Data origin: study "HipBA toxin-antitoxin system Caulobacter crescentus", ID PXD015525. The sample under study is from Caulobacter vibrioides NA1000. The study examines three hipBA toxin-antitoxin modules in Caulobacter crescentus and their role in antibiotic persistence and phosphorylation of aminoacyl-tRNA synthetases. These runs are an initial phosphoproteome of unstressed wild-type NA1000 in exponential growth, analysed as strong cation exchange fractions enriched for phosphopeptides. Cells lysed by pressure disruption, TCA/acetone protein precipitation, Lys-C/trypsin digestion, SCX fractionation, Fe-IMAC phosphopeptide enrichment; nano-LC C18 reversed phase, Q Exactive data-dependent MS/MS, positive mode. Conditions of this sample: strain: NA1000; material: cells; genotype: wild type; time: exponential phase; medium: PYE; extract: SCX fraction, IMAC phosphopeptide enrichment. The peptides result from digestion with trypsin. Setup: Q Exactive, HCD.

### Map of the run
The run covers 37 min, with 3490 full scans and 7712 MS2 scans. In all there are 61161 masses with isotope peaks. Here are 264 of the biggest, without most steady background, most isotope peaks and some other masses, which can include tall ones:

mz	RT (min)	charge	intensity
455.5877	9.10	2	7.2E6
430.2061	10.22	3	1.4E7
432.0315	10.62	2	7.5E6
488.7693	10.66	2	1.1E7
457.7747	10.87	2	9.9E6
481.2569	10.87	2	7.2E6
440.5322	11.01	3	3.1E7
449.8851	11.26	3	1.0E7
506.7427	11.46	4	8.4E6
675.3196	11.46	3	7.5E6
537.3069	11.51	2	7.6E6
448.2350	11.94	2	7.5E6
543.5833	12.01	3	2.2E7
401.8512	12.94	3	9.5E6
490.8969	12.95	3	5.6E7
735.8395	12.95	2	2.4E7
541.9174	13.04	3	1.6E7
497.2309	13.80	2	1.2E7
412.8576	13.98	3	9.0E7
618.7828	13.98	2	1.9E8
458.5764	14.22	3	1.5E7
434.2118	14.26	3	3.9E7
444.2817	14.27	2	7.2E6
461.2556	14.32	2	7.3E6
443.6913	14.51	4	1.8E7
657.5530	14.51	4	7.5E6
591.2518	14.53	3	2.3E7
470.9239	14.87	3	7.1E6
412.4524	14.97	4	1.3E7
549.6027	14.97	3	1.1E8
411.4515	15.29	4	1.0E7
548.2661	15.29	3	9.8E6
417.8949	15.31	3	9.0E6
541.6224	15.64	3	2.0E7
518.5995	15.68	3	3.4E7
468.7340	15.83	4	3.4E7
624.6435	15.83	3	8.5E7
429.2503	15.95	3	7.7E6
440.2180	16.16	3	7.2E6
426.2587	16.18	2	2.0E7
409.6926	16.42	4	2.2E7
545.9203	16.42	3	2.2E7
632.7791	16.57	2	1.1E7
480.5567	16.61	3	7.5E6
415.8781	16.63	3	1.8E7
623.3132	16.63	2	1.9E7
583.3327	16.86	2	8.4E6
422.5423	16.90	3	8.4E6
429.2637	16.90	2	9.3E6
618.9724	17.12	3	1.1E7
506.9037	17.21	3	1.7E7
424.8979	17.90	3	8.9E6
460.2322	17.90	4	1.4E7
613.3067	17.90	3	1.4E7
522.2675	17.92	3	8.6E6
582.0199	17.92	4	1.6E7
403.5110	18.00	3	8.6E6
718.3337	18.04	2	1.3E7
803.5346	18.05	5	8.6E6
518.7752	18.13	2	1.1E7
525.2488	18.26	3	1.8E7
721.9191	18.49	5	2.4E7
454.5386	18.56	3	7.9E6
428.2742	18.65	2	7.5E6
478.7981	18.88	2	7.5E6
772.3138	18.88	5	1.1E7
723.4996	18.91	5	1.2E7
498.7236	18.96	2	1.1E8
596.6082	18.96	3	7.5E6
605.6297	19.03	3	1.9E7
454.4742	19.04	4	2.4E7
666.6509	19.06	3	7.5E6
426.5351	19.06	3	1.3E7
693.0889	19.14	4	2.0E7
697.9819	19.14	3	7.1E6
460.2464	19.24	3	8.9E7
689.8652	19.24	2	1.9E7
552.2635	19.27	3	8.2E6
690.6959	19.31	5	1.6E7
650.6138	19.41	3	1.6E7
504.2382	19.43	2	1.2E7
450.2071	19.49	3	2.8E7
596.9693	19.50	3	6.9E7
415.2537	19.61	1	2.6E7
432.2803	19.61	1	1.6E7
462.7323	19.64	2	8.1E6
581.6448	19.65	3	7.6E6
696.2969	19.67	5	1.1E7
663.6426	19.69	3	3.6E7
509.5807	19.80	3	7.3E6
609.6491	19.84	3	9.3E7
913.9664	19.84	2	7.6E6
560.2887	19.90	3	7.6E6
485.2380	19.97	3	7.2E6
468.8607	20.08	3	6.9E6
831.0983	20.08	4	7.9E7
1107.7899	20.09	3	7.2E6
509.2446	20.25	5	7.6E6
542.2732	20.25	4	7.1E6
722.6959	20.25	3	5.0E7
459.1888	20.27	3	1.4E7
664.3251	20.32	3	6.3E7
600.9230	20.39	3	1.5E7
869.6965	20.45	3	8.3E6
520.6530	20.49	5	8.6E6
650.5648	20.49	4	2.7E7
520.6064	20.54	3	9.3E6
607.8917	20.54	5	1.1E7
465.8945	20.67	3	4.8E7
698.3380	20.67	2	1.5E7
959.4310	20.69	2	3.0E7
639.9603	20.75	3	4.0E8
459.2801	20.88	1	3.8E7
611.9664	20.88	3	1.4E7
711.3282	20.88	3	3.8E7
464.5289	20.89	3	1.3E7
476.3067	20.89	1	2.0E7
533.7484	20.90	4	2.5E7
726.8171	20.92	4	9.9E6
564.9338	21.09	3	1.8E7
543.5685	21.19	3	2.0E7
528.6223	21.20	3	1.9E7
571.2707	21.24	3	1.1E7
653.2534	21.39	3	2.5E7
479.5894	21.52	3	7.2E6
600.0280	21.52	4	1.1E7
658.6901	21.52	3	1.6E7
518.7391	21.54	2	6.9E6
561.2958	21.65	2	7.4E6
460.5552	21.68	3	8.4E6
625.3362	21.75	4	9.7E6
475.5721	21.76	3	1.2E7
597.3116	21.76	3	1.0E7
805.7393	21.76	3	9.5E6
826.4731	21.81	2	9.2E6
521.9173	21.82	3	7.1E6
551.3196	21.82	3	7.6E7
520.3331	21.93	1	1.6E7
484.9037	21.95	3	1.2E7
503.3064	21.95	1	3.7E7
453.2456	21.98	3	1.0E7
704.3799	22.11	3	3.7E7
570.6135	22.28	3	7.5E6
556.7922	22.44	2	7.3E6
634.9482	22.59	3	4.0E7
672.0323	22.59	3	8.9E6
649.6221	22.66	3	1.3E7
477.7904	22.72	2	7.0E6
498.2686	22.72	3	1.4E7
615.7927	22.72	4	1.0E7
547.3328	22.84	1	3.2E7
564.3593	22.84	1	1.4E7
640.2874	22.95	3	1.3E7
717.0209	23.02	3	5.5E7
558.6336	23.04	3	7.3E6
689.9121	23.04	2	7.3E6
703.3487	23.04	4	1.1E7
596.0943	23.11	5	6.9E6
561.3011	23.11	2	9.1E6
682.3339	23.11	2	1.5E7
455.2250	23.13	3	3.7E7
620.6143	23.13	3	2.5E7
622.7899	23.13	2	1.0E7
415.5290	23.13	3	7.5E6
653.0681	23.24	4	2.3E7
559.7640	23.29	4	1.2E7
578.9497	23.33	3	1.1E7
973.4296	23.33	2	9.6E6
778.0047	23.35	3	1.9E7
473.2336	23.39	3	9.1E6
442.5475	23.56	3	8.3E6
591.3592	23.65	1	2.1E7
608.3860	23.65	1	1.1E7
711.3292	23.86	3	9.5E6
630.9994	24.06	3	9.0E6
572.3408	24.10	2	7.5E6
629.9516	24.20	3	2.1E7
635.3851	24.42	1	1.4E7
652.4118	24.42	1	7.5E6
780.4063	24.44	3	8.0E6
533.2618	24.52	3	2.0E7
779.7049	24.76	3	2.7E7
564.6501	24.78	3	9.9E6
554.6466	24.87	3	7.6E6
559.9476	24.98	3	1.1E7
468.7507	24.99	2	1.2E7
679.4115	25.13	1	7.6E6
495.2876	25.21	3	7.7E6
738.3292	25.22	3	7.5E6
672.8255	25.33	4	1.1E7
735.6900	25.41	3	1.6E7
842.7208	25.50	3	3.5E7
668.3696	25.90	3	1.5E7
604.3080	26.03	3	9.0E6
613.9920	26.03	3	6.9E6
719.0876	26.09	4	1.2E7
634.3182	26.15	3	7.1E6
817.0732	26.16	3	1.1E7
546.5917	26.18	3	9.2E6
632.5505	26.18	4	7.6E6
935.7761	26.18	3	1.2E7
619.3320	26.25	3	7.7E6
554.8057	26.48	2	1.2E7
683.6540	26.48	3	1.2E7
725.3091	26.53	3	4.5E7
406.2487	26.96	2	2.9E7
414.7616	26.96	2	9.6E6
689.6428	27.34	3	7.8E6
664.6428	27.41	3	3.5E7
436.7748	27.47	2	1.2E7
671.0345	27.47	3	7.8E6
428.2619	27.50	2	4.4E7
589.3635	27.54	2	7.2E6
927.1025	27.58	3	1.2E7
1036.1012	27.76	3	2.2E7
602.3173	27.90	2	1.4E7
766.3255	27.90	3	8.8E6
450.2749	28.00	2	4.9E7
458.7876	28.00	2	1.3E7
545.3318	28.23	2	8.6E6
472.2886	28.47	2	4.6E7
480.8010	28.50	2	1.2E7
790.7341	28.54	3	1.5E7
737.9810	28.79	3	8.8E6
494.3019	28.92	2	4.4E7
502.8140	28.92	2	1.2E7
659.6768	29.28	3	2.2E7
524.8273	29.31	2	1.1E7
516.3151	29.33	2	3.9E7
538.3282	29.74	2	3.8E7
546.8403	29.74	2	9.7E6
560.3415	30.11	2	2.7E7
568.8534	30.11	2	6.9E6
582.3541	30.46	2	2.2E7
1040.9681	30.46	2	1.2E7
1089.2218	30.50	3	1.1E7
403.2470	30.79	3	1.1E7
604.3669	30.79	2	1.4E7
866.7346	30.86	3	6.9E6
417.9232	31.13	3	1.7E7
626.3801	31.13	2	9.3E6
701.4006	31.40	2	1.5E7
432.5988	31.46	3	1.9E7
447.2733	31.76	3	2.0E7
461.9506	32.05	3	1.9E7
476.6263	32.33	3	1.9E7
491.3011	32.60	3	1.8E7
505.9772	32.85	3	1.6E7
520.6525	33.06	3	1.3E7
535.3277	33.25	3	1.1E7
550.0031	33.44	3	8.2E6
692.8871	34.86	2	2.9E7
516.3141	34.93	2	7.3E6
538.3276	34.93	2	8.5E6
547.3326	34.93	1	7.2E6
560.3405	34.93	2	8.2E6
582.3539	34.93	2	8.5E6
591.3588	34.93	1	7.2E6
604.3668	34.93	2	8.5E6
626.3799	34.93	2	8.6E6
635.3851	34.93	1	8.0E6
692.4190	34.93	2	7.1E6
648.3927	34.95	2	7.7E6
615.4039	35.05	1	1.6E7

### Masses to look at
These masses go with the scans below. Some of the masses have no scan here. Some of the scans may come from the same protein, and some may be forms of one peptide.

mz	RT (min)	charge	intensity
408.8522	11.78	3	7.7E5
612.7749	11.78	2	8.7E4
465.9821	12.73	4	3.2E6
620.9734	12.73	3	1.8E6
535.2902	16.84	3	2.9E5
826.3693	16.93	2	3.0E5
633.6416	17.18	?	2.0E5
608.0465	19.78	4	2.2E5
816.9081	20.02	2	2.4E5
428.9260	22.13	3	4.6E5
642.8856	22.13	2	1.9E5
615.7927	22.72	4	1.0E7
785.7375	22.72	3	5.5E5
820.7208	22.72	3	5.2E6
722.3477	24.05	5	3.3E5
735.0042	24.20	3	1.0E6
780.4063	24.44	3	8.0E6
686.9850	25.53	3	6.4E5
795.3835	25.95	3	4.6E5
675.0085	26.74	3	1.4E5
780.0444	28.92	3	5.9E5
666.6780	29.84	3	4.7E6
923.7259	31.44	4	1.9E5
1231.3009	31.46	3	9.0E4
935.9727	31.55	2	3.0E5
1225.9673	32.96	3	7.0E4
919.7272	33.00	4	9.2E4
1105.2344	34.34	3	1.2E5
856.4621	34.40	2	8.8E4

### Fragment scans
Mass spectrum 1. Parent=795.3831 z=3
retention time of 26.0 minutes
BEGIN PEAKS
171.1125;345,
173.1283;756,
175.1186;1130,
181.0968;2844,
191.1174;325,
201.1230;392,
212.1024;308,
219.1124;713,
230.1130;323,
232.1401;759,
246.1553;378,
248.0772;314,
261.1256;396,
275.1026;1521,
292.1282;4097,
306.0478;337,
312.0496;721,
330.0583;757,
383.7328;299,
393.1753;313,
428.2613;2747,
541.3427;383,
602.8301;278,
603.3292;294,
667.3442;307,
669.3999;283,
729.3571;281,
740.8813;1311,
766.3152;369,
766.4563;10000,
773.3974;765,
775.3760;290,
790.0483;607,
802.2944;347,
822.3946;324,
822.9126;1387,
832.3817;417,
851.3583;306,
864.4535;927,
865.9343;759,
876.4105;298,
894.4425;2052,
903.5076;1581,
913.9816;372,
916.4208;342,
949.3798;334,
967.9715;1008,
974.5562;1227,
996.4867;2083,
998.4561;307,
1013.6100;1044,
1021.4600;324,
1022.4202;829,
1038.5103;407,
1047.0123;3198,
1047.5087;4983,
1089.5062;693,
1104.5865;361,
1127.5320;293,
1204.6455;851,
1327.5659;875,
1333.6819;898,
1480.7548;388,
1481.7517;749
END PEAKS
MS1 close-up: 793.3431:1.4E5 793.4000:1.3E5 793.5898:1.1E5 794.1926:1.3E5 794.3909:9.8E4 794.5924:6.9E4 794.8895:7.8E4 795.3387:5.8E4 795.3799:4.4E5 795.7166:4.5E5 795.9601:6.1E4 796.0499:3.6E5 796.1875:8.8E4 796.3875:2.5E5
Explained peaks: 175.1186 -> y1, 212.1024 -> internal QT-18, 230.1130 -> internal QT, 232.1401 -> y2, 275.1026 -> b2-17, 292.1282 -> b2, 383.7328 -> y8(2+), 393.1753 -> b3, 428.2613 -> y4, 541.3427 -> y5, 602.8301 -> y12(2+), 603.3292 -> y12(2+) M+1, 667.3442 -> y13(2+), 669.3999 -> y7, 740.8813 -> y14(2+), 766.4563 -> y8, 865.9343 -> y16(2+), 894.4425 -> y17(2+), 903.5076 -> y9, 967.9715 -> y18(2+), 974.5562 -> y10, 996.4867 -> y19(2+), 1038.5103 -> y20-17(2+), 1047.0123 -> y20(2+), 1047.5087 -> y20(2+) M+1, 1204.6455 -> y12, 1333.6819 -> y13, 1480.7548 -> y14
Ranked matches:
1. YQTGFGSYFETEAHPGALPVGR	0.99
Source protein: Homogentisate 1,2-dioxygenase (hmgA, B8H072)

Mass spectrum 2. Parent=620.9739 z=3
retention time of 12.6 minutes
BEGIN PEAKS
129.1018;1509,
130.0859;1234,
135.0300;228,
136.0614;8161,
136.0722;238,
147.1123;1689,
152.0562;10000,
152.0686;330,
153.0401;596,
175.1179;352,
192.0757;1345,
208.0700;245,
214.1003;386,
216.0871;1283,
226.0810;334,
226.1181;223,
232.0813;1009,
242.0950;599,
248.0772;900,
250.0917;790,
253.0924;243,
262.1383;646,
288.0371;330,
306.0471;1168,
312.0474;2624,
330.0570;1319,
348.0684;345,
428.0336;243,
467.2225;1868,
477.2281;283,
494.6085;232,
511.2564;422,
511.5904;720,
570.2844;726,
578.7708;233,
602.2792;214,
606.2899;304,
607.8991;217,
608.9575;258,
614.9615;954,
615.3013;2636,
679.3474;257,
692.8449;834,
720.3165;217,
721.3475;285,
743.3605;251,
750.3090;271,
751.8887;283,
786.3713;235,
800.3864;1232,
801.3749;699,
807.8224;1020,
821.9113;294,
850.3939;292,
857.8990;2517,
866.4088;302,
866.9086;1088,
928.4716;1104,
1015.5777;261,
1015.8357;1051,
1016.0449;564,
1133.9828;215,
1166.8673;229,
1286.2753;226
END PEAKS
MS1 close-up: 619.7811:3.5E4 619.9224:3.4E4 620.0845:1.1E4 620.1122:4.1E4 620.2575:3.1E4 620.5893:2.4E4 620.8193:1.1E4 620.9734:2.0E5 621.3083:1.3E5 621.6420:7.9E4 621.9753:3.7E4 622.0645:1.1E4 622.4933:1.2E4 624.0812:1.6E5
Explained peaks: 129.1018 -> y1-18, 130.0859 -> y1-17, 147.1123 -> y1, 262.1383 -> y2, 467.2225 -> y8(2+), 477.2281 -> y4, 614.9615 -> prec-18(3+), 615.3013 -> b5, 692.8449 -> b12(2+), 720.3165 -> y6, 743.3605 -> b13(2+), 800.3864 -> b14(2+), 857.8990 -> b15(2+), 928.4716 -> b8
Ranked matches:
1. LTDREIAEGRNETNDK	0.90
Source protein: Amidophosphoribosyltransferase (purF, A0A0H3C8U0)

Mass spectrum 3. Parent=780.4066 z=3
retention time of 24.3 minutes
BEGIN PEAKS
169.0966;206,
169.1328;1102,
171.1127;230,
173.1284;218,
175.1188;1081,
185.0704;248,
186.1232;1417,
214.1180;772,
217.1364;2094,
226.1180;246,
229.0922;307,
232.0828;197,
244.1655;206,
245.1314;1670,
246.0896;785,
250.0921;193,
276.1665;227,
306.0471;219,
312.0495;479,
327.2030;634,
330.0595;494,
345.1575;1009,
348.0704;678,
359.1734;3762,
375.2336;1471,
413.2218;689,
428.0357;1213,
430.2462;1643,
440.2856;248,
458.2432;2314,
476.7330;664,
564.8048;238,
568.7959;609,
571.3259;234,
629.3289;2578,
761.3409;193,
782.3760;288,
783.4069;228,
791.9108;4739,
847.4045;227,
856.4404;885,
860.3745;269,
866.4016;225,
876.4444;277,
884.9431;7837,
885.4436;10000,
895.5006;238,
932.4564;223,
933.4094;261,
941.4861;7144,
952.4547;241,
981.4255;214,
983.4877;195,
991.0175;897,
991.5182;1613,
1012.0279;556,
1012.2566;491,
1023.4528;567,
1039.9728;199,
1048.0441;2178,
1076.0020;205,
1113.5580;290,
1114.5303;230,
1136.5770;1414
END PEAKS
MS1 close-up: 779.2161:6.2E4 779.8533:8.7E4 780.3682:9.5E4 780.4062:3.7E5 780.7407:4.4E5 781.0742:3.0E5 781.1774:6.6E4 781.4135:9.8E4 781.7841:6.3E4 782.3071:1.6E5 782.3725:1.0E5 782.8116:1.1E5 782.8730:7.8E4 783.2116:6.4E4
Explained peaks: 171.1127 -> internal IG, 175.1188 -> y1, 186.1232 -> internal NV-28, 214.1180 -> internal NV, 217.1364 -> a2, 245.1314 -> b2, 246.0896 -> internal MN, 327.2030 -> internal NVI, 345.1575 -> internal MNV, 359.1734 -> b3, 375.2336 -> y3, 430.2462 -> a4, 458.2432 -> b4, 564.8048 -> y10(2+), 571.3259 -> b5, 629.3289 -> y11(2+), 791.9108 -> y14(2+), 856.4404 -> y15(2+), 884.9431 -> y16(2+), 885.4436 -> y16(2+) M+1, 941.4861 -> y17(2+), 991.0175 -> y18(2+), 991.5182 -> y18(2+) M+1, 1048.0441 -> y19(2+), 1113.5580 -> y20(2+)
Ranked matches:
1. IMNVIGEPIDEQGPIRSDISR	0.99
Source protein: ATP synthase subunit beta (atpD, Q9A2V9)

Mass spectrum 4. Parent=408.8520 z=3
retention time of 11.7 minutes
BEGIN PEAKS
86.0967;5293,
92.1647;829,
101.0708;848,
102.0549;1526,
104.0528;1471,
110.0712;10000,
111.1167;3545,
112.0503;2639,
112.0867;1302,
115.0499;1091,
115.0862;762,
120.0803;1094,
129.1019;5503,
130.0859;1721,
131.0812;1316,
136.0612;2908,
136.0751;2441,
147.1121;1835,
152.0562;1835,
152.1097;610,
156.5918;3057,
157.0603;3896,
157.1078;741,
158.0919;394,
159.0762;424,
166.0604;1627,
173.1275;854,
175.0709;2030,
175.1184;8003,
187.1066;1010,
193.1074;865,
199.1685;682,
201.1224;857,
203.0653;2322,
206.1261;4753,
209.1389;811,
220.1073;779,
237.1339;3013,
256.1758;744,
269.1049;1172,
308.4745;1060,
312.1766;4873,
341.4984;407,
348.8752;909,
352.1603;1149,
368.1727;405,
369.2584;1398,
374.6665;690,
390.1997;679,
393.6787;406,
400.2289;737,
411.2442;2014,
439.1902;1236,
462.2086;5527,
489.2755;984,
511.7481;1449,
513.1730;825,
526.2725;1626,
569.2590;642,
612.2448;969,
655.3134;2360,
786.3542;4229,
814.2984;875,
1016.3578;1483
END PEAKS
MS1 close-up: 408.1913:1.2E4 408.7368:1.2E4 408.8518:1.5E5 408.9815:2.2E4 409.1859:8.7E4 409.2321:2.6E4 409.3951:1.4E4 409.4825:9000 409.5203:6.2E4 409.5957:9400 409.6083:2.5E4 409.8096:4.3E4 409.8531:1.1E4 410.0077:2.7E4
Explained peaks: 102.0549 -> immonium E, 104.0528 -> immonium M, 110.0712 -> immonium H, 112.0867 -> immonium R-17, 156.5918 -> y2(2+), 157.1078 -> y1-18, 158.0919 -> y1-17, 175.0709 -> a2, 175.1184 -> y1, 203.0653 -> b2, 206.1261 -> y3(2+), 209.1389 -> internal VH-28, 237.1339 -> internal VH, 269.1049 -> internal HM, 308.4745 -> y7(3+), 312.1766 -> y2, 341.4984 -> y8(3+), 352.1603 -> internal DVH, 368.1727 -> internal VHM, 393.6787 -> y6(2+), 411.2442 -> y3, 439.1902 -> b4, 462.2086 -> y7(2+), 511.7481 -> y8(2+), 513.1730 -> internal HMED, 526.2725 -> y4, 569.2590 -> y9(2+), 655.3134 -> y5, 786.3542 -> y6, 814.2984 -> b7
Ranked matches:
1. SDVHMEDVHR	0.99
Source protein: Dihydroxy-acid dehydratase (ilvD, B8H367)

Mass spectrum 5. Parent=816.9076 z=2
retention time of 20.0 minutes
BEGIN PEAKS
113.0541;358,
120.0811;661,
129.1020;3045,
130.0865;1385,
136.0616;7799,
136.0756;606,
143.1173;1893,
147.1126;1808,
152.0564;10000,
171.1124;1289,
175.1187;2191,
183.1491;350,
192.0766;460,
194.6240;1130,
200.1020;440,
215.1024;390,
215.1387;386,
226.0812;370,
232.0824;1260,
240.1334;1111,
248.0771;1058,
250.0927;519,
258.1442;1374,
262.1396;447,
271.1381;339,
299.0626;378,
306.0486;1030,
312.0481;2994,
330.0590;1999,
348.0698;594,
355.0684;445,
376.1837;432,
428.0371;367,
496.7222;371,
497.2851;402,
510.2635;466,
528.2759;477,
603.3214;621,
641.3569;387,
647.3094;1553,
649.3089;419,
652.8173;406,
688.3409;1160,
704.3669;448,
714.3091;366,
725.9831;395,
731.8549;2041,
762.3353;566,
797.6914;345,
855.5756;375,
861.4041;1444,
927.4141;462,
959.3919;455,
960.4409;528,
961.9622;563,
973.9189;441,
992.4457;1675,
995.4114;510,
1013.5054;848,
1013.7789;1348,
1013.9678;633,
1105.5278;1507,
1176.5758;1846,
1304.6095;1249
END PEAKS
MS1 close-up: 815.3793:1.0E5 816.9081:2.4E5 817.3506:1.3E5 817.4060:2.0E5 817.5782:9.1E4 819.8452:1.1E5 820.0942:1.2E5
Explained peaks: 129.1020 -> y1-18, 130.0865 -> y1-17, 143.1173 -> a2, 147.1126 -> y1, 171.1124 -> b2, 200.1020 -> internal AGA, 240.1334 -> b3-18, 258.1442 -> b3, 262.1396 -> y2, 271.1381 -> internal AGAA, 376.1837 -> y3, 496.7222 -> y8(2+), 510.2635 -> b7-18, 528.2759 -> b7, 641.3569 -> b8, 647.3094 -> y5, 652.8173 -> y12(2+), 688.3409 -> y13(2+), 731.8549 -> y14(2+), 762.3353 -> y6, 861.4041 -> y7, 992.4457 -> y8, 1105.5278 -> y9, 1176.5758 -> y10
Ranked matches:
1. GISAGAALMVDRDNDK	0.99
Source protein: DNA-directed RNA polymerase subunit omega (rpoZ, B8H618)

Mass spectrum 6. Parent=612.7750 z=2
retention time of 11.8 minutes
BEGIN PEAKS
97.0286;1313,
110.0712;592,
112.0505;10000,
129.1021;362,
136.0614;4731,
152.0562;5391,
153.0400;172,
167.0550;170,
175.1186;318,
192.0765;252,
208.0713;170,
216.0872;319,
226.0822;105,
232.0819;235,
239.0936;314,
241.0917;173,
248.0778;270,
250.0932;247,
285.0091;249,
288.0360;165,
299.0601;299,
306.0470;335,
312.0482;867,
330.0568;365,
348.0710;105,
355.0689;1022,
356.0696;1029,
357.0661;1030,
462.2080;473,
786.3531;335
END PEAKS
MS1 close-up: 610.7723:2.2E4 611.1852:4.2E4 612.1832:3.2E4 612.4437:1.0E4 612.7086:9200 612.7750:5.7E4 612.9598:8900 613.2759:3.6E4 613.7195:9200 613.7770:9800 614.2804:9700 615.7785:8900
Same neutral mass as scan 4, in a different charge state and at about the same time. The peaks in common include that scan's y1, y6 and y7(2+).
Explained peaks: 110.0712 -> immonium H, 175.1186 -> y1, 462.2080 -> y7(2+), 786.3531 -> y6
Ranked matches:
1. SDVHMEDVHR	0.90
Source protein: Dihydroxy-acid dehydratase (ilvD, B8H367)

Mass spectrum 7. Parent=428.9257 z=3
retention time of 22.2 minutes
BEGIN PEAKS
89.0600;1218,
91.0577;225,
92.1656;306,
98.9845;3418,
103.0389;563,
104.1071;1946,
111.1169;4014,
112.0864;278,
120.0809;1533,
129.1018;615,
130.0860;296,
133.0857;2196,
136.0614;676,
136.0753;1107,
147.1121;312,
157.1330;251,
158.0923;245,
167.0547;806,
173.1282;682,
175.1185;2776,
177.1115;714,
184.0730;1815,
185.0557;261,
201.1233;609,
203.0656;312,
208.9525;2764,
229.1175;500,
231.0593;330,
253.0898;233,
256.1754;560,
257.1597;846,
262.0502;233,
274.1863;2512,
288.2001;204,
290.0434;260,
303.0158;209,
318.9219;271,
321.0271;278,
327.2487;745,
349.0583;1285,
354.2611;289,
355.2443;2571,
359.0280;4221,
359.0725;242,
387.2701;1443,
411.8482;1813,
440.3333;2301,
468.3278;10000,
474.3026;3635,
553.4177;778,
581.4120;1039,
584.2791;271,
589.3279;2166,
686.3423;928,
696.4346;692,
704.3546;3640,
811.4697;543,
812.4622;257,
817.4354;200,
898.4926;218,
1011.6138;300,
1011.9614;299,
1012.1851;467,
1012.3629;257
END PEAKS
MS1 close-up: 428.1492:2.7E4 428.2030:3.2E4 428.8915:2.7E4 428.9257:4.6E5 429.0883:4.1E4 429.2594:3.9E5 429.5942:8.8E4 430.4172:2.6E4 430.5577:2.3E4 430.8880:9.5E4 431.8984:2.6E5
Explained peaks: 112.0864 -> immonium R-17, 158.0923 -> y1-17, 173.1282 -> internal SI-28, 175.1185 -> y1, 185.0557 -> internal DS-18, 201.1233 -> internal SI, 203.0656 -> internal DS, 229.1175 -> internal ID, 231.0593 -> internal DD, 256.1754 -> b2, 257.1597 -> y2-17, 274.1863 -> y2, 327.2487 -> a3, 355.2443 -> b3, 387.2701 -> y3, 440.3333 -> a4, 468.3278 -> b4, 474.3026 -> y4, 553.4177 -> a5, 581.4120 -> b5, 589.3279 -> y5, 686.3423 -> y6-18, 696.4346 -> b6, 704.3546 -> y6, 811.4697 -> b7, 817.4354 -> y7, 898.4926 -> b8
Ranked matches:
1. RVVLIDDSIVR	0.99
Source protein: Amidophosphoribosyltransferase (purF, A0A0H3C8U0)

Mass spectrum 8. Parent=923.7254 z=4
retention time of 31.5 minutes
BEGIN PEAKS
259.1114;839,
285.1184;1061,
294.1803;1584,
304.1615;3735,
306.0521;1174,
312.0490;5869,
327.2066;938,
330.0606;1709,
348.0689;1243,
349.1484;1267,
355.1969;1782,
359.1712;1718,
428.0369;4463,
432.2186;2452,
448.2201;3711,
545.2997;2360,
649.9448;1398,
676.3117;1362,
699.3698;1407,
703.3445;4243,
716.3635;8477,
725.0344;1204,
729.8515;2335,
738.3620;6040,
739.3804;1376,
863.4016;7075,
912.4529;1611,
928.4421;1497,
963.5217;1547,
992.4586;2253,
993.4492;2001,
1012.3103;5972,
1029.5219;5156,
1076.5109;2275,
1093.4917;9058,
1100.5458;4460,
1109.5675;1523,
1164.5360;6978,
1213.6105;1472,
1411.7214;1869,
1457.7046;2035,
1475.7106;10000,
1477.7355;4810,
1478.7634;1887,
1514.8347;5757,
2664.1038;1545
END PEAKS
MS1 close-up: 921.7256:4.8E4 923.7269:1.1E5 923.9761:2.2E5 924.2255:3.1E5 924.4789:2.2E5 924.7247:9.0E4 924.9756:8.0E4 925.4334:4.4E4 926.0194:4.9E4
Explained peaks: 304.1615 -> y2, 349.1484 -> internal GYQ, 355.1969 -> internal PSAV, 359.1712 -> b3-18, 432.2186 -> y3, 448.2201 -> b4, 545.2997 -> y4, 716.3635 -> y6, 729.8515 -> y13-17(2+), 738.3620 -> y13(2+), 863.4016 -> y7, 928.4421 -> y8-64, 963.5217 -> b20(2+), 992.4586 -> y8, 1093.4917 -> y9, 1164.5360 -> y10, 1213.6105 -> y11-64, 1411.7214 -> y13-64, 1457.7046 -> y13-18, 1475.7106 -> y13, 1514.8347 -> b15
Ranked matches:
1. FTQAGAEVSALLGRIPSAVGYQPTLATEM[Oxidation]GNLQER	0.90
Source protein: ATP synthase subunit beta (atpD, Q9A2V9)

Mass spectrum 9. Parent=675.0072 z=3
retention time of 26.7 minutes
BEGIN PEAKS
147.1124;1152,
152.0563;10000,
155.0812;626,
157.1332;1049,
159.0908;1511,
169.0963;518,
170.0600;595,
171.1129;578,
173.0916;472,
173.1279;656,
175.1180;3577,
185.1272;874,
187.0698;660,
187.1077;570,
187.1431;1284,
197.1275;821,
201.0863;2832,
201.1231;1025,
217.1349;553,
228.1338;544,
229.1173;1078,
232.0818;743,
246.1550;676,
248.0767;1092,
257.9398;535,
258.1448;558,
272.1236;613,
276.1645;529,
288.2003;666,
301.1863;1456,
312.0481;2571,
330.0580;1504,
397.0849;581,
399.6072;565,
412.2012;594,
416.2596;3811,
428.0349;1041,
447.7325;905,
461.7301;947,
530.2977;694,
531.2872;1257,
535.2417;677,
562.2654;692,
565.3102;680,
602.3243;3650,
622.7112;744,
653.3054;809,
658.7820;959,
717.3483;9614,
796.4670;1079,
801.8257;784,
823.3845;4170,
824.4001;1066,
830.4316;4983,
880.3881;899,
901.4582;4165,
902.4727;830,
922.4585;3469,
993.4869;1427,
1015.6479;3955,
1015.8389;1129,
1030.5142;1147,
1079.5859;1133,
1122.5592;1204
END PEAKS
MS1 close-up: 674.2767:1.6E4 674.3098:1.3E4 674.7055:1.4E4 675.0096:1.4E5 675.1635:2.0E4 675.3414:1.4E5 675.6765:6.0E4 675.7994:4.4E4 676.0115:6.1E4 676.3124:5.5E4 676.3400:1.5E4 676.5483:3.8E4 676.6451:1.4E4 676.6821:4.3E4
Explained peaks: 157.1332 -> internal AL-28, 171.1129 -> b2, 173.0916 -> internal AE-28, 173.1279 -> internal TV-28, 175.1180 -> y1, 185.1272 -> internal AL, 187.0698 -> internal EG, 201.0863 -> internal AE, 201.1231 -> internal TV, 228.1338 -> internal GVA, 229.1173 -> internal VE, 272.1236 -> internal AEA, 288.2003 -> y2, 412.2012 -> b8(2+), 416.2596 -> y4, 461.7301 -> b9(2+), 531.2872 -> y5, 602.3243 -> y6, 717.3483 -> y7, 823.3845 -> b8, 830.4316 -> y8, 901.4582 -> y9, 922.4585 -> b9, 993.4869 -> b10, 1030.5142 -> y10, 1122.5592 -> b11
Ranked matches:
1. LGHETVEGVAEALDADGALR	0.99
Source protein: biotin--[biotin carboxyl-carrier protein] ligase (CCNA_02014, A0A0H3C9M0)

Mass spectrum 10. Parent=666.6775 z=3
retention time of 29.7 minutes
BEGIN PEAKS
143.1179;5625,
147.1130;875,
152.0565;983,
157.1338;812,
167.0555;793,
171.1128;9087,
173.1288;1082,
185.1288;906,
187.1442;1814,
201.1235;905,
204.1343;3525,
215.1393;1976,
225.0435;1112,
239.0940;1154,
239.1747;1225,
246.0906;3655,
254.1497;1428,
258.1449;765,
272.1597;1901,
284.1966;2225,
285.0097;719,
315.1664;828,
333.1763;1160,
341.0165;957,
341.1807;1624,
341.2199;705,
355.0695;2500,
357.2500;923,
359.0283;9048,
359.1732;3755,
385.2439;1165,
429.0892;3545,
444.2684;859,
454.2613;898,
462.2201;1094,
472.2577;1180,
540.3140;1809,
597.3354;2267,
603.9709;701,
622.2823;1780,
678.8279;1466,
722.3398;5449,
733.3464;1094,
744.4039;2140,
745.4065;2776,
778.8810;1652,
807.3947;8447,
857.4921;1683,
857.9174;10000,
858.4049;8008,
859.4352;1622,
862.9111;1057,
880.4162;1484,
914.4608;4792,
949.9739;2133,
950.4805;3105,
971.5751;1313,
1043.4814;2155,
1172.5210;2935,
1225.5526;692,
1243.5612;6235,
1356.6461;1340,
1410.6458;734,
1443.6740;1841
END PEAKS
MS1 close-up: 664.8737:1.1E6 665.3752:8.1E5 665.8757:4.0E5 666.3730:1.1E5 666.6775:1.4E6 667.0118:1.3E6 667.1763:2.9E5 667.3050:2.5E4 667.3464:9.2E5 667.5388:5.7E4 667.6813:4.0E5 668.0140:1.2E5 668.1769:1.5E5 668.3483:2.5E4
Explained peaks: 143.1179 -> a2, 147.1130 -> y1, 157.1338 -> internal AL-28, 171.1128 -> b2, 173.1288 -> internal LS-28, 185.1288 -> internal AL, 187.1442 -> internal LT-28, 201.1235 -> internal LS, 204.1343 -> y2, 215.1393 -> internal LT, 254.1497 -> internal LTG-18, 258.1449 -> internal GLS, 272.1597 -> internal LTG, 284.1966 -> b3, 315.1664 -> y3-18, 333.1763 -> y3, 357.2500 -> a4, 385.2439 -> b4, 462.2201 -> y4, 622.2823 -> y10(2+), 678.8279 -> y11(2+), 722.3398 -> y12(2+), 733.3464 -> y6, 778.8810 -> y13(2+), 807.3947 -> y14(2+), 857.9174 -> y15(2+), 880.4162 -> y7, 914.4608 -> y16(2+), 949.9739 -> y17(2+), 950.4805 -> y17(2+) M+1, 1043.4814 -> y8, 1172.5210 -> y9, 1225.5526 -> y10-18, 1243.5612 -> y10, 1356.6461 -> y11, 1443.6740 -> y12
Ranked matches:
1. VALTGLSIAEYFRDEEGK	0.99
Source protein: ATP synthase subunit beta (atpD, Q9A2V9)

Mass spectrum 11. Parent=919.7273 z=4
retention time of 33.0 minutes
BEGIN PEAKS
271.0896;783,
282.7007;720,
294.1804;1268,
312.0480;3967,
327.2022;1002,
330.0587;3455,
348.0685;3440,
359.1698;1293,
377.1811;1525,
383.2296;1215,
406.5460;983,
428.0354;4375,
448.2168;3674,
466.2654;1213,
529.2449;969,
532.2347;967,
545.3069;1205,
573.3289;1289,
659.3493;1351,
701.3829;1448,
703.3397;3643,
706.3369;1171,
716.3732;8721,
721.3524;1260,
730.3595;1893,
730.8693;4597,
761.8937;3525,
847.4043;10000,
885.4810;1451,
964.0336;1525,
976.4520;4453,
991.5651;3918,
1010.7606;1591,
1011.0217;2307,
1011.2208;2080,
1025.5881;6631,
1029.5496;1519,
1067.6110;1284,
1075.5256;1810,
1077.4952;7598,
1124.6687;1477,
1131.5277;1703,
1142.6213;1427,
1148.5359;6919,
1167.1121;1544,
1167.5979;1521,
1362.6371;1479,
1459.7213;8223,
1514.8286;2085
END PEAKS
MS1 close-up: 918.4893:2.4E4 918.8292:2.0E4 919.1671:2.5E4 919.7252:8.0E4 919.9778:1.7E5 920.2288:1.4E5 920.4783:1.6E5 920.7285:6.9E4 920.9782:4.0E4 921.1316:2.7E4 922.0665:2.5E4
Relative to scan 8, this peptide measures about 15.99 Da lighter. Recurring here: that scan's b4, b15, y4 and y6. Shifted by that mass: scan 8's y7 to 847.4043, y8 to 976.4520, y9 to 1077.4952, y10 to 1148.5359, y13 to 1459.7213.
Explained peaks: 359.1698 -> b3-18, 377.1811 -> b3, 383.2296 -> internal PTLA, 448.2168 -> b4, 545.3069 -> y4, 659.3493 -> y5, 701.3829 -> b14(2+), 716.3732 -> y6, 721.3524 -> y13-18(2+), 730.3595 -> y13(2+), 847.4043 -> y7, 885.4810 -> b18(2+), 976.4520 -> y8, 1075.5256 -> b11, 1077.4952 -> y9, 1131.5277 -> y10-17, 1148.5359 -> y10, 1459.7213 -> y13, 1514.8286 -> b15
Ranked matches:
1. FTQAGAEVSALLGRIPSAVGYQPTLATEMGNLQER	0.90
Source protein: ATP synthase subunit beta (atpD, Q9A2V9)

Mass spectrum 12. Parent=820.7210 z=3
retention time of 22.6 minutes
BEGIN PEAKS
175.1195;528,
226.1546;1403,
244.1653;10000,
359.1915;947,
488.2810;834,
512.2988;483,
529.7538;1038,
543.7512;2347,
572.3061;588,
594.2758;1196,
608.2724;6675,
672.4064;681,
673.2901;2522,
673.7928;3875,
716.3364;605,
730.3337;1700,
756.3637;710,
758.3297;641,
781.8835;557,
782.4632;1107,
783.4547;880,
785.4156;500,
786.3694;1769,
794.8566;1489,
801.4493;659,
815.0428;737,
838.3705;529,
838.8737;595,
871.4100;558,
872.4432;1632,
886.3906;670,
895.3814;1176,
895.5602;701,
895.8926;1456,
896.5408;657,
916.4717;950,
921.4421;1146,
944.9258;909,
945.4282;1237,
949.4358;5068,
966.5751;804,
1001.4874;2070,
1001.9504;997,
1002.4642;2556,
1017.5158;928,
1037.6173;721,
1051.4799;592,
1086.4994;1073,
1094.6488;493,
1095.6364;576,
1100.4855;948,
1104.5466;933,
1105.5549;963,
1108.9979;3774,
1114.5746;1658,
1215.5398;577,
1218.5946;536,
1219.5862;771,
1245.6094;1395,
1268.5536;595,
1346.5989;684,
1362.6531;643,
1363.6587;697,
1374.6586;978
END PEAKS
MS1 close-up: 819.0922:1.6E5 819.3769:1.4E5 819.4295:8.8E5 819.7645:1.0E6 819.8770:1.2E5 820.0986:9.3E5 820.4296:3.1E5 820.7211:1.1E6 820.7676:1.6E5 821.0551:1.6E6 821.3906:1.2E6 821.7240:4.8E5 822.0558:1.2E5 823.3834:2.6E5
Explained peaks: 226.1546 -> y2-18, 244.1653 -> y2, 359.1915 -> y3, 543.7512 -> b9(2+), 572.3061 -> y5, 608.2724 -> b10(2+), 673.2901 -> b6, 673.7928 -> b11(2+), 730.3337 -> b12(2+), 756.3637 -> y13(2+), 785.4156 -> y7, 786.3694 -> b7, 794.8566 -> b13(2+), 815.0428 -> prec-17(3+), 838.3705 -> b14(2+), 838.8737 -> b14(2+) M+1, 872.4432 -> y8, 886.3906 -> b15-18(2+), 921.4421 -> a8, 944.9258 -> b16(2+), 945.4282 -> b16(2+) M+1, 949.4358 -> b8, 1001.4874 -> y9, 1001.9504 -> b17(2+), 1051.4799 -> b18(2+), 1086.4994 -> b9, 1100.4855 -> b19-17(2+), 1108.9979 -> b19(2+), 1114.5746 -> y10, 1215.5398 -> b10, 1245.6094 -> y11, 1374.6586 -> y12
Ranked matches:
1. TREGNDLYHEMIESNVNVDPK	0.99
Source protein: ATP synthase subunit beta (atpD, Q9A2V9)

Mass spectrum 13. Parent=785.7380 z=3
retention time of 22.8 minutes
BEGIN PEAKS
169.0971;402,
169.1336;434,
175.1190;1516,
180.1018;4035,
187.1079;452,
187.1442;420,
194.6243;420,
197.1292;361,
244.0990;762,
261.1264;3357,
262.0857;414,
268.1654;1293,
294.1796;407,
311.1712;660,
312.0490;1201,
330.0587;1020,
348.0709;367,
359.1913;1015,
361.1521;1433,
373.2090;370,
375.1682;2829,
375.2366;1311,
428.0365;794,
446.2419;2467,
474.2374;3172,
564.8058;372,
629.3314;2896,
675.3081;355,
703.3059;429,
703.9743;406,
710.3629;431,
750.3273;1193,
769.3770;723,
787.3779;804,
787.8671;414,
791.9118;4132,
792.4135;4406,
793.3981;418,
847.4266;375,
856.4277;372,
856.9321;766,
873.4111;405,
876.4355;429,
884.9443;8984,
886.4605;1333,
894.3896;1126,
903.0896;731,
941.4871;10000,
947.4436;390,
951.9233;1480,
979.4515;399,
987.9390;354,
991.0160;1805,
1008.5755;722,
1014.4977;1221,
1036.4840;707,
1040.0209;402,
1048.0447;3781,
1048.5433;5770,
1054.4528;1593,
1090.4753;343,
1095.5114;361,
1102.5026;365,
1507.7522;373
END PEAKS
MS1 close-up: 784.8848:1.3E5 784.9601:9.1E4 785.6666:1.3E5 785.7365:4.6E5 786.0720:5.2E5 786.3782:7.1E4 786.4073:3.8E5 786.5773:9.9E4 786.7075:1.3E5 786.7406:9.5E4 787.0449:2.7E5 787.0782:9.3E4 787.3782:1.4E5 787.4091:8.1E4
Against scan 3, this peptide measures about 15.99 Da heavier. The peaks in common include scan 3's y10(2+), y11(2+), y14(2+), y15(2+), y16(2+), y17(2+), y18(2+) and y19(2+). Moved by the same mass: scan 3's b2 to 261.1264, b3 to 375.1682, b4 to 474.2374.
Explained peaks: 175.1190 -> y1, 197.1292 -> b2-64, 261.1264 -> b2, 262.0857 -> internal M[Oxidation]N, 268.1654 -> internal GPI, 311.1712 -> b3-64, 361.1521 -> internal M[Oxidation]NV, 375.1682 -> b3, 375.2366 -> y3, 446.2419 -> a4, 474.2374 -> b4, 564.8058 -> y10(2+), 629.3314 -> y11(2+), 791.9118 -> y14(2+), 792.4135 -> y14(2+) M+1, 847.4266 -> y15-18(2+), 856.4277 -> y15(2+), 876.4355 -> y16-17(2+), 884.9443 -> y16(2+), 941.4871 -> y17(2+), 991.0160 -> y18(2+), 1048.0447 -> y19(2+), 1048.5433 -> y19(2+) M+1
Ranked matches:
1. IM[Oxidation]NVIGEPIDEQGPIRSDISR	0.99
Source protein: ATP synthase subunit beta (atpD, Q9A2V9)

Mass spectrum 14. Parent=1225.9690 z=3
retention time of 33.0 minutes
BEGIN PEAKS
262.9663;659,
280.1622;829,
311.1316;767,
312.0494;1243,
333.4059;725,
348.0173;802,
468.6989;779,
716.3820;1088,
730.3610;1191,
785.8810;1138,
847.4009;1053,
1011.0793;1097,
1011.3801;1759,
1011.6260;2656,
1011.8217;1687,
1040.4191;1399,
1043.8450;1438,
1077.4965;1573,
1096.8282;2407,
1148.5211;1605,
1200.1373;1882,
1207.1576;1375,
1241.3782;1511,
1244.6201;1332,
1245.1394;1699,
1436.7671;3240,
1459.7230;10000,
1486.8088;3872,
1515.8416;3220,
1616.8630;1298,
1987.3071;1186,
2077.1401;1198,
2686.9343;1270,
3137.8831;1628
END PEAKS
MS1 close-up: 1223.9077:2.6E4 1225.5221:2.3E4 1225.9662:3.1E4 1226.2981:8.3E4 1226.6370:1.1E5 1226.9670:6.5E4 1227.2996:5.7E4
Same neutral mass as scan 11, in a different charge state and at about the same time. Shared peaks include that scan's y6, y7, y9, y10, y13 and y13(2+).
Explained peaks: 716.3820 -> y6, 730.3610 -> y13(2+), 785.8810 -> y14-17(2+), 847.4009 -> y7, 1077.4965 -> y9, 1148.5211 -> y10, 1244.6201 -> y23(2+), 1436.7671 -> y27(2+), 1459.7230 -> y13
Ranked matches:
1. FTQAGAEVSALLGRIPSAVGYQPTLATEMGNLQER	0.60
Source protein: ATP synthase subunit beta (atpD, Q9A2V9), if the peptide is right

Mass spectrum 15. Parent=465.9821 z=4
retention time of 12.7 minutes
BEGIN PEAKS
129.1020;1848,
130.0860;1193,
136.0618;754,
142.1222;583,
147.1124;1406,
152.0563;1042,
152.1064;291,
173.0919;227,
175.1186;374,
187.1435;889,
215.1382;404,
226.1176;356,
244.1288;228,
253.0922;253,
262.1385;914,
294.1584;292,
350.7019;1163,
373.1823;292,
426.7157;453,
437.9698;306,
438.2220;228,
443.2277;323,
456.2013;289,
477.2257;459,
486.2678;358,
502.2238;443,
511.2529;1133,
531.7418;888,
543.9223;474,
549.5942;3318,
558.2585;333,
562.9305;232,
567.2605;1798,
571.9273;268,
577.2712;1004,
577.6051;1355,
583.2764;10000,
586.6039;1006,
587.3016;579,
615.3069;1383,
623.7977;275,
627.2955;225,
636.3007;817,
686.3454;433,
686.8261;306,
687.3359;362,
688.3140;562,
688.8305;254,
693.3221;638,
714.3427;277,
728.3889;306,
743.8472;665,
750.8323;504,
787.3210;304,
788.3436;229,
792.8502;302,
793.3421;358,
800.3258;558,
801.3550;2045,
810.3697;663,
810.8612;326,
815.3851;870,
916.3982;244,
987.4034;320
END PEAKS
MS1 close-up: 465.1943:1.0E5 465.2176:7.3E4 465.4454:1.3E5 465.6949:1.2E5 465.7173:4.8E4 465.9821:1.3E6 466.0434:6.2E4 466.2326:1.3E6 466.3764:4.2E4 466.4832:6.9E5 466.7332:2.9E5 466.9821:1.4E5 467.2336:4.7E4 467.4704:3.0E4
The same neutral mass as scan 2, at another charge and at about the same time. The peaks in common include scan 2's b5, y1, y2 and y4.
Explained peaks: 129.1020 -> y1-18, 130.0860 -> y1-17, 147.1124 -> y1, 187.1435 -> a2, 215.1382 -> b2, 244.1288 -> y2-18, 262.1385 -> y2, 373.1823 -> internal TDR, 477.2257 -> y4, 486.2678 -> b4, 502.2238 -> internal TDRE, 511.2529 -> y13(3+), 531.7418 -> y9(2+), 549.5942 -> y14(3+), 558.2585 -> y10-18(2+), 567.2605 -> y10(2+), 583.2764 -> y15(3+), 615.3069 -> b5, 623.7977 -> y11(2+), 728.3889 -> b6
Ranked matches:
1. LTDREIAEGRNETNDK	0.99
Source protein: Amidophosphoribosyltransferase (purF, A0A0H3C8U0)

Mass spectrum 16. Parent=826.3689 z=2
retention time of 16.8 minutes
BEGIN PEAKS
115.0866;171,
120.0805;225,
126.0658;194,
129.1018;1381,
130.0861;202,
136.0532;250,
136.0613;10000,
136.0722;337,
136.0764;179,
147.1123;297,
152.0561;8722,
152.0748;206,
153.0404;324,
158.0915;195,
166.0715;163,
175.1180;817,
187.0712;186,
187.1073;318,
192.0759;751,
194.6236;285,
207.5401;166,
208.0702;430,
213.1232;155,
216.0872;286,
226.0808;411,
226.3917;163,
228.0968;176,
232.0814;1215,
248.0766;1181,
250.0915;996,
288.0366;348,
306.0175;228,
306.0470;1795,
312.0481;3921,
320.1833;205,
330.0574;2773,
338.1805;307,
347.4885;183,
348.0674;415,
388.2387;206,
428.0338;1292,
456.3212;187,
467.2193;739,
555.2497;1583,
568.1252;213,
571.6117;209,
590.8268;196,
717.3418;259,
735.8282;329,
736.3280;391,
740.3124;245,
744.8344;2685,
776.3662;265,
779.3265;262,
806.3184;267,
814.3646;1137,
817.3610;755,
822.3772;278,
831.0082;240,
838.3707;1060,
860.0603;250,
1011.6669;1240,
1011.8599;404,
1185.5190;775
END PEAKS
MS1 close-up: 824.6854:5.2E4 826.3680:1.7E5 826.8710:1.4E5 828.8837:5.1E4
Explained peaks: 136.0764 -> immonium Y, 213.1232 -> b2, 338.1805 -> y2, 467.2193 -> y3, 555.2497 -> y9(2+), 735.8282 -> b13(2+), 736.3280 -> b13(2+) M+1, 814.3646 -> b7, 817.3610 -> prec-18(2+), 838.3707 -> y7, 1185.5190 -> b11
Ranked matches:
1. [Formyl]-ALQSDRDGGQEERY	0.40
Source protein: DNA-directed RNA polymerase subunit omega (rpoZ, B8H618), if the peptide is right

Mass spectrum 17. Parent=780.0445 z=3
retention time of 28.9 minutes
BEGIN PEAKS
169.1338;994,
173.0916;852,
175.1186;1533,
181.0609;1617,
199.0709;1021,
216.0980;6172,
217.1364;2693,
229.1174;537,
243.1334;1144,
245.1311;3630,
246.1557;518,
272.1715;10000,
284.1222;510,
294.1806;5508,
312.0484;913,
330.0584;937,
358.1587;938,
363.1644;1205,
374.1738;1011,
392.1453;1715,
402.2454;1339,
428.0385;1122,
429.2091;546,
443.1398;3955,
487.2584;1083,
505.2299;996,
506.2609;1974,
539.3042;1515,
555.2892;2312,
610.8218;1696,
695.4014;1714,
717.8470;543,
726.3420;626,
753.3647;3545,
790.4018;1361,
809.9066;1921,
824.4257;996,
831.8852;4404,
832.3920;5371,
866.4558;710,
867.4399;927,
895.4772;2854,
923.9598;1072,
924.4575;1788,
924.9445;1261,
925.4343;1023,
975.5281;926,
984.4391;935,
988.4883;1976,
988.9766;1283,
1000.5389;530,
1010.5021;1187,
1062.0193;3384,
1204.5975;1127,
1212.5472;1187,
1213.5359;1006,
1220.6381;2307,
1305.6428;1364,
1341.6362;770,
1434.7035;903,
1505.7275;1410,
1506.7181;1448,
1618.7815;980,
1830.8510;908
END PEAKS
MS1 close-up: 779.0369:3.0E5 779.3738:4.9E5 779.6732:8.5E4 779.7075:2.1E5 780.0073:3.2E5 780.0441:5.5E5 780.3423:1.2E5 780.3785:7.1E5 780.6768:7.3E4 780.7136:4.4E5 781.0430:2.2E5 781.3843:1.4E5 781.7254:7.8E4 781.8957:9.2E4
Explained peaks: 199.0709 -> b2-17, 216.0980 -> b2, 294.1806 -> y2, 358.1587 -> internal EDL, 363.1644 -> b3, 392.1453 -> internal FED, 505.2299 -> internal FEDL, 506.2609 -> y4, 717.8470 -> y13(2+), 753.3647 -> y14(2+), 809.9066 -> y15(2+), 866.4558 -> y16(2+), 923.9598 -> y17(2+), 924.4575 -> y17(2+) M+1, 975.5281 -> y8, 988.4883 -> y18(2+), 1062.0193 -> y19(2+), 1204.5975 -> y11, 1305.6428 -> y12, 1434.7035 -> y13, 1505.7275 -> y14, 1506.7181 -> y14 M+1
Ranked matches:
1. SQFEDLIAETGGDAERIPDFK	0.99
Source protein: 5-dehydro-2-deoxygluconokinase IolC (iolC, A0A0H3C6B4)

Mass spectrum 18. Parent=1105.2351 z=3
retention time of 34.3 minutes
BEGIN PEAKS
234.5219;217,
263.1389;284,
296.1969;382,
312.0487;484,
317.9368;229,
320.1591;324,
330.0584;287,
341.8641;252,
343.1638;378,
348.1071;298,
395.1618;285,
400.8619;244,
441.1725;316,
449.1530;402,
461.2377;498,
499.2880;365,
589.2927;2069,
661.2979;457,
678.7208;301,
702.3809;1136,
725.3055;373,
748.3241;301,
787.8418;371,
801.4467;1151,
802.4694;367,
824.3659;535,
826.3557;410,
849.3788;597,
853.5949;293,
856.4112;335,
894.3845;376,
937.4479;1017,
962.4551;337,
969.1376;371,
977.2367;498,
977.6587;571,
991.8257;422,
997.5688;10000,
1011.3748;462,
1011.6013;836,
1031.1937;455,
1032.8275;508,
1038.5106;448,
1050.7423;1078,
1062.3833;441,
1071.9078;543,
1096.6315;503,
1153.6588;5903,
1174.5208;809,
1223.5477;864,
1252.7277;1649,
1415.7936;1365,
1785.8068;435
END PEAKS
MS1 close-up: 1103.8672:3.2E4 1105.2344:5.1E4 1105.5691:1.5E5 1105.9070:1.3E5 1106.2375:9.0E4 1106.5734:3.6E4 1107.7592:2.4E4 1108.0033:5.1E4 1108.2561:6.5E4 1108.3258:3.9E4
Explained peaks: none
Ranked matches: no confident match

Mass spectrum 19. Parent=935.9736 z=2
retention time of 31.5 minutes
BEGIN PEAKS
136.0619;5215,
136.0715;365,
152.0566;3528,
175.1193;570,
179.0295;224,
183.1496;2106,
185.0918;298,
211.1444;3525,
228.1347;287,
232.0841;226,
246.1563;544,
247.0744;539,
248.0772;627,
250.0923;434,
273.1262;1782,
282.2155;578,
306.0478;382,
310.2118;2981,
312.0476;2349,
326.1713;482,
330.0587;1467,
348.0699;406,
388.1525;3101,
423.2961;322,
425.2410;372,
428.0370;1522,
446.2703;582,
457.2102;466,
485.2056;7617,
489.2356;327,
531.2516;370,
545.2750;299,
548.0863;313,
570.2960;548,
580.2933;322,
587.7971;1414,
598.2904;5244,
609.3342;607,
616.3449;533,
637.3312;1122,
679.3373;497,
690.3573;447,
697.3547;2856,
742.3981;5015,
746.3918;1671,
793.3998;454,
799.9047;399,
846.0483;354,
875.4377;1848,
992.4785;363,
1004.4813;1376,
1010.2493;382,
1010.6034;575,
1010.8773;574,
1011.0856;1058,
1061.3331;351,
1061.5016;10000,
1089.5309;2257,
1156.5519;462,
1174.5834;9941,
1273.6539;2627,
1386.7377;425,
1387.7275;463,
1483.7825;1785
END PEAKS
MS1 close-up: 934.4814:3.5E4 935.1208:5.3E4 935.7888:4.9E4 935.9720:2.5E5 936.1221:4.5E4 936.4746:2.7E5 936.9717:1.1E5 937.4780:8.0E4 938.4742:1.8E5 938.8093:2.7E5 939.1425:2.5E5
Explained peaks: 175.1193 -> y1, 183.1496 -> internal PL-28, 211.1444 -> internal PL, 246.1563 -> y2, 247.0744 -> internal MD, 273.1262 -> b2, 310.2118 -> internal PLV, 326.1713 -> internal DPL, 388.1525 -> b3, 423.2961 -> internal PLVI, 425.2410 -> internal DPLV, 446.2703 -> y4, 457.2102 -> a4, 485.2056 -> b4, 531.2516 -> y9(2+), 570.2960 -> a5, 587.7971 -> y10(2+), 598.2904 -> b5, 609.3342 -> y5, 637.3312 -> y11(2+), 697.3547 -> b6, 742.3981 -> y13(2+), 746.3918 -> y6, 799.9047 -> y14(2+), 875.4377 -> y7, 1004.4813 -> y8, 1061.5016 -> y9, 1174.5834 -> y10, 1273.6539 -> y11, 1386.7377 -> y12, 1483.7825 -> y13
Ranked matches:
1. [Formyl]-IMDPLVIGEEHYTVAR	0.90
Source protein: ATP synthase subunit beta (atpD, Q9A2V9)

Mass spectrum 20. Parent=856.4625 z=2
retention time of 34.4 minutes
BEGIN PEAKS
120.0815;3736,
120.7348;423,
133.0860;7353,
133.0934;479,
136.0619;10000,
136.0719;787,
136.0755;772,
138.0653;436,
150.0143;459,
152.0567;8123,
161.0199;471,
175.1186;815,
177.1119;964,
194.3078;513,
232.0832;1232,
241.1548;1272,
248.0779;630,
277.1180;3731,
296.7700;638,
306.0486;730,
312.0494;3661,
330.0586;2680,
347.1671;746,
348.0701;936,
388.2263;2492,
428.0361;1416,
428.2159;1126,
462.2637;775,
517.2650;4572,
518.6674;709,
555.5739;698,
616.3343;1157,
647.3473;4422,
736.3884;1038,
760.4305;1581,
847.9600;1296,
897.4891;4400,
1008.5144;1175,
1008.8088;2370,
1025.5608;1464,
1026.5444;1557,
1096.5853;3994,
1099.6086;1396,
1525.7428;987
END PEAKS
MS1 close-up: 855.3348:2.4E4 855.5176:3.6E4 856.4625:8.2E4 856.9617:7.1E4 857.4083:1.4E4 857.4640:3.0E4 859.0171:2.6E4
Explained peaks: 120.0815 -> immonium F, 175.1186 -> y1, 241.1548 -> b2, 388.2263 -> b3, 428.2159 -> internal EVAQ, 462.2637 -> y4, 517.2650 -> b4, 616.3343 -> b5, 647.3473 -> y6, 736.3884 -> y13(2+), 760.4305 -> y7, 897.4891 -> y8, 1008.5144 -> y9-17, 1096.5853 -> y10
Ranked matches:
1. [Formyl]-LVFEVAQHLGQSTVR	0.85
Source protein: ATP synthase subunit beta (atpD, Q9A2V9)

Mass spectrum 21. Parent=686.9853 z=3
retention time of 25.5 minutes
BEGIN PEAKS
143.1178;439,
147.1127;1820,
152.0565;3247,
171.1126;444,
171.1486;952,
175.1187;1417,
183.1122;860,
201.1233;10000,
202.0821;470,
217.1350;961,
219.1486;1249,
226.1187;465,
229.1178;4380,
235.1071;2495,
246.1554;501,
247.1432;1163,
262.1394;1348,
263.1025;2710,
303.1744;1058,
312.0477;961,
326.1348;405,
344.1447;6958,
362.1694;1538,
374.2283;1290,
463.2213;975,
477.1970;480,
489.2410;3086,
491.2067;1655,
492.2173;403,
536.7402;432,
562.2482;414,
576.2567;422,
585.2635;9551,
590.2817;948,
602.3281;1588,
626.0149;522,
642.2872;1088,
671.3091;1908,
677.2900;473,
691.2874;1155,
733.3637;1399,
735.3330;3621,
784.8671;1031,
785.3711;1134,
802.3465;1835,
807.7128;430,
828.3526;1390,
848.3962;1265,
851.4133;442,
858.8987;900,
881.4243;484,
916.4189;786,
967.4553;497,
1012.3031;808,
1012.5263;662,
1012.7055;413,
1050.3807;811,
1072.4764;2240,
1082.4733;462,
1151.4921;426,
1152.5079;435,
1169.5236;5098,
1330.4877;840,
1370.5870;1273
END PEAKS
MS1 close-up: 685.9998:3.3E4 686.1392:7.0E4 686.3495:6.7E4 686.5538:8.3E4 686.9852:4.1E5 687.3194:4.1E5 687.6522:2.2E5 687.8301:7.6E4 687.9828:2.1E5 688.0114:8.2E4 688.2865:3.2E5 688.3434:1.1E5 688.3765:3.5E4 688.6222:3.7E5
Explained peaks: 147.1127 -> y1, 201.1233 -> a2, 202.0821 -> internal SN, 219.1486 -> internal FV-28, 229.1178 -> b2, 235.1071 -> internal DF-28, 247.1432 -> internal FV, 262.1394 -> y2, 263.1025 -> internal DF, 326.1348 -> b3-18, 344.1447 -> b3, 362.1694 -> internal DFV, 463.2213 -> a4, 491.2067 -> b4, 536.7402 -> y10(2+), 562.2482 -> y6, 576.2567 -> y11-18(2+), 585.2635 -> y11(2+), 590.2817 -> b5, 642.2872 -> y12(2+), 677.2900 -> y13-17(2+), 691.2874 -> y7, 735.3330 -> y14(2+), 784.8671 -> y15(2+), 785.3711 -> y15(2+) M+1, 828.3526 -> y8, 1072.4764 -> y10, 1151.4921 -> y11-18, 1152.5079 -> y11-17, 1169.5236 -> y11, 1370.5870 -> y13
Ranked matches:
1. DLDFVVSNPPFHEGGGEDK	0.99
Source protein: 16S rRNA m(2)G 1207 methyltransferase RsmC (CCNA_01914, A0A0H3C929)

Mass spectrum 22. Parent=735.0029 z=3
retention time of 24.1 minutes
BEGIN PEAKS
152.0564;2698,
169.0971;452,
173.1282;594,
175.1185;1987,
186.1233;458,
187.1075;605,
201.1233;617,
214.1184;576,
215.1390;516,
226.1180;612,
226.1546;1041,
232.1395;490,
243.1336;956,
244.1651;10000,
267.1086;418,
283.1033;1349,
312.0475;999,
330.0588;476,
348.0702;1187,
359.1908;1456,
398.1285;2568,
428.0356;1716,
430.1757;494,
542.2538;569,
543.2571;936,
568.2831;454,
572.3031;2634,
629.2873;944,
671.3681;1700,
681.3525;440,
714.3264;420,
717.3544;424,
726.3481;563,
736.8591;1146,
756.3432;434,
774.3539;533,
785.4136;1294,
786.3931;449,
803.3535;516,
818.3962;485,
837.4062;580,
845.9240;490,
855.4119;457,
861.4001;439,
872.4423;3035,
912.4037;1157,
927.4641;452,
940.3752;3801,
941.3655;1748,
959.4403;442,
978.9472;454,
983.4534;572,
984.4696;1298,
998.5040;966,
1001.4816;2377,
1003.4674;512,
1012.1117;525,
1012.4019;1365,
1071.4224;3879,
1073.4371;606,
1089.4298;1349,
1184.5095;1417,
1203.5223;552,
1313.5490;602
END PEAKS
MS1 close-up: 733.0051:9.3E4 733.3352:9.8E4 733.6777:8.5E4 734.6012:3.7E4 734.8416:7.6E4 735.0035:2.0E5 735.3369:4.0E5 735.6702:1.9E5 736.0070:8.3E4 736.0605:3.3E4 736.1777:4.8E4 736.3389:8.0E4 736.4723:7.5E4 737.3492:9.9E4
Relative to scan 12, the neutral mass is about 257.15 Da lighter. The peaks in common include that scan's y2, y3, y5, y7, y8 and y9.
Explained peaks: 186.1233 -> internal NV-28, 214.1184 -> internal NV, 215.1390 -> internal IE-28, 226.1546 -> y2-18, 243.1336 -> internal IE, 244.1651 -> y2, 267.1086 -> internal HE, 283.1033 -> b3-18, 359.1908 -> y3, 398.1285 -> b4-18, 543.2571 -> internal LYHE, 572.3031 -> y5, 671.3681 -> y6, 785.4136 -> y7, 855.4119 -> y8-17, 872.4423 -> y8, 940.3752 -> b8-18, 941.3655 -> b8-17, 984.4696 -> y9-17, 1001.4816 -> y9, 1071.4224 -> b9-18, 1089.4298 -> b9, 1184.5095 -> b10-18, 1313.5490 -> b11-18
Ranked matches:
1. EGNDLYHEMIESNVNVDPK	0.90
Source protein: ATP synthase subunit beta (atpD, Q9A2V9)

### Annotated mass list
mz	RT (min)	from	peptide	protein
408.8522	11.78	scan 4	SDVHMEDVHR	ilvD
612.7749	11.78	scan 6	SDVHMEDVHR	ilvD
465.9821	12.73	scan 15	LTDREIAEGRNETNDK	purF
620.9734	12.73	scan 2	LTDREIAEGRNETNDK	purF
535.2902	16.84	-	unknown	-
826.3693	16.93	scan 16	[Formyl]-ALQSDRDGGQEERY (only a guess)	rpoZ, if the peptide is right
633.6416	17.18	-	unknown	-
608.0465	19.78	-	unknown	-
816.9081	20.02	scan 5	GISAGAALMVDRDNDK	rpoZ
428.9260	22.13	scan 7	RVVLIDDSIVR	purF
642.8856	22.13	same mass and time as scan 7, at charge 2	RVVLIDDSIVR	purF
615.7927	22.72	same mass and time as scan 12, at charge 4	TREGNDLYHEMIESNVNVDPK	atpD
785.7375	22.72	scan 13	IM[Oxidation]NVIGEPIDEQGPIRSDISR	atpD
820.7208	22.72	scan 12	TREGNDLYHEMIESNVNVDPK	atpD
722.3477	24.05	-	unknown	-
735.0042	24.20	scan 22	EGNDLYHEMIESNVNVDPK	atpD
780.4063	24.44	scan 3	IMNVIGEPIDEQGPIRSDISR	atpD
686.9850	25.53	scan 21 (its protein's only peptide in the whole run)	DLDFVVSNPPFHEGGGEDK	16S rRNA m(2)G 1207 methyltransferase RsmC (A0A0H3C929) (rests on one peptide)
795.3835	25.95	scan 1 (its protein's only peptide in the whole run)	YQTGFGSYFETEAHPGALPVGR	hmgA (rests on one peptide)
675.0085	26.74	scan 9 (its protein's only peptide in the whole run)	LGHETVEGVAEALDADGALR	biotin--[biotin carboxyl-carrier protein] ligase (A0A0H3C9M0) (rests on one peptide)
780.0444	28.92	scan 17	SQFEDLIAETGGDAERIPDFK	iolC
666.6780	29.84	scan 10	VALTGLSIAEYFRDEEGK	atpD
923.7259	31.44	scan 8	FTQAGAEVSALLGRIPSAVGYQPTLATEM[Oxidation]GNLQER	atpD
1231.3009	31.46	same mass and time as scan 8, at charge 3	FTQAGAEVSALLGRIPSAVGYQPTLATEM[Oxidation]GNLQER	atpD
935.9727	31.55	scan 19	[Formyl]-IMDPLVIGEEHYTVAR	atpD
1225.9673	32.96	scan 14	FTQAGAEVSALLGRIPSAVGYQPTLATEMGNLQER (uncertain)	atpD, if the peptide is right
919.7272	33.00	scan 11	FTQAGAEVSALLGRIPSAVGYQPTLATEMGNLQER	atpD
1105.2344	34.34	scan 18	unknown	-
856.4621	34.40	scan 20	[Formyl]-LVFEVAQHLGQSTVR	atpD

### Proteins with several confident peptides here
- Scans 2, 7 and 15: 2 peptides of Amidophosphoribosyltransferase (purF, A0A0H3C8U0). These scans cover residues 367-377 and 477-492 of its 500 residues.
- Scans 3, 8, 10, 11, 12, 13, 19, 20 and 22: 7 peptides of ATP synthase subunit beta (atpD, Q9A2V9). These scans cover residues 101-115, 150-170, 246-266, 294-311, 323-357 and 419-434 of its 539 residues. Scan 14 may belong here too.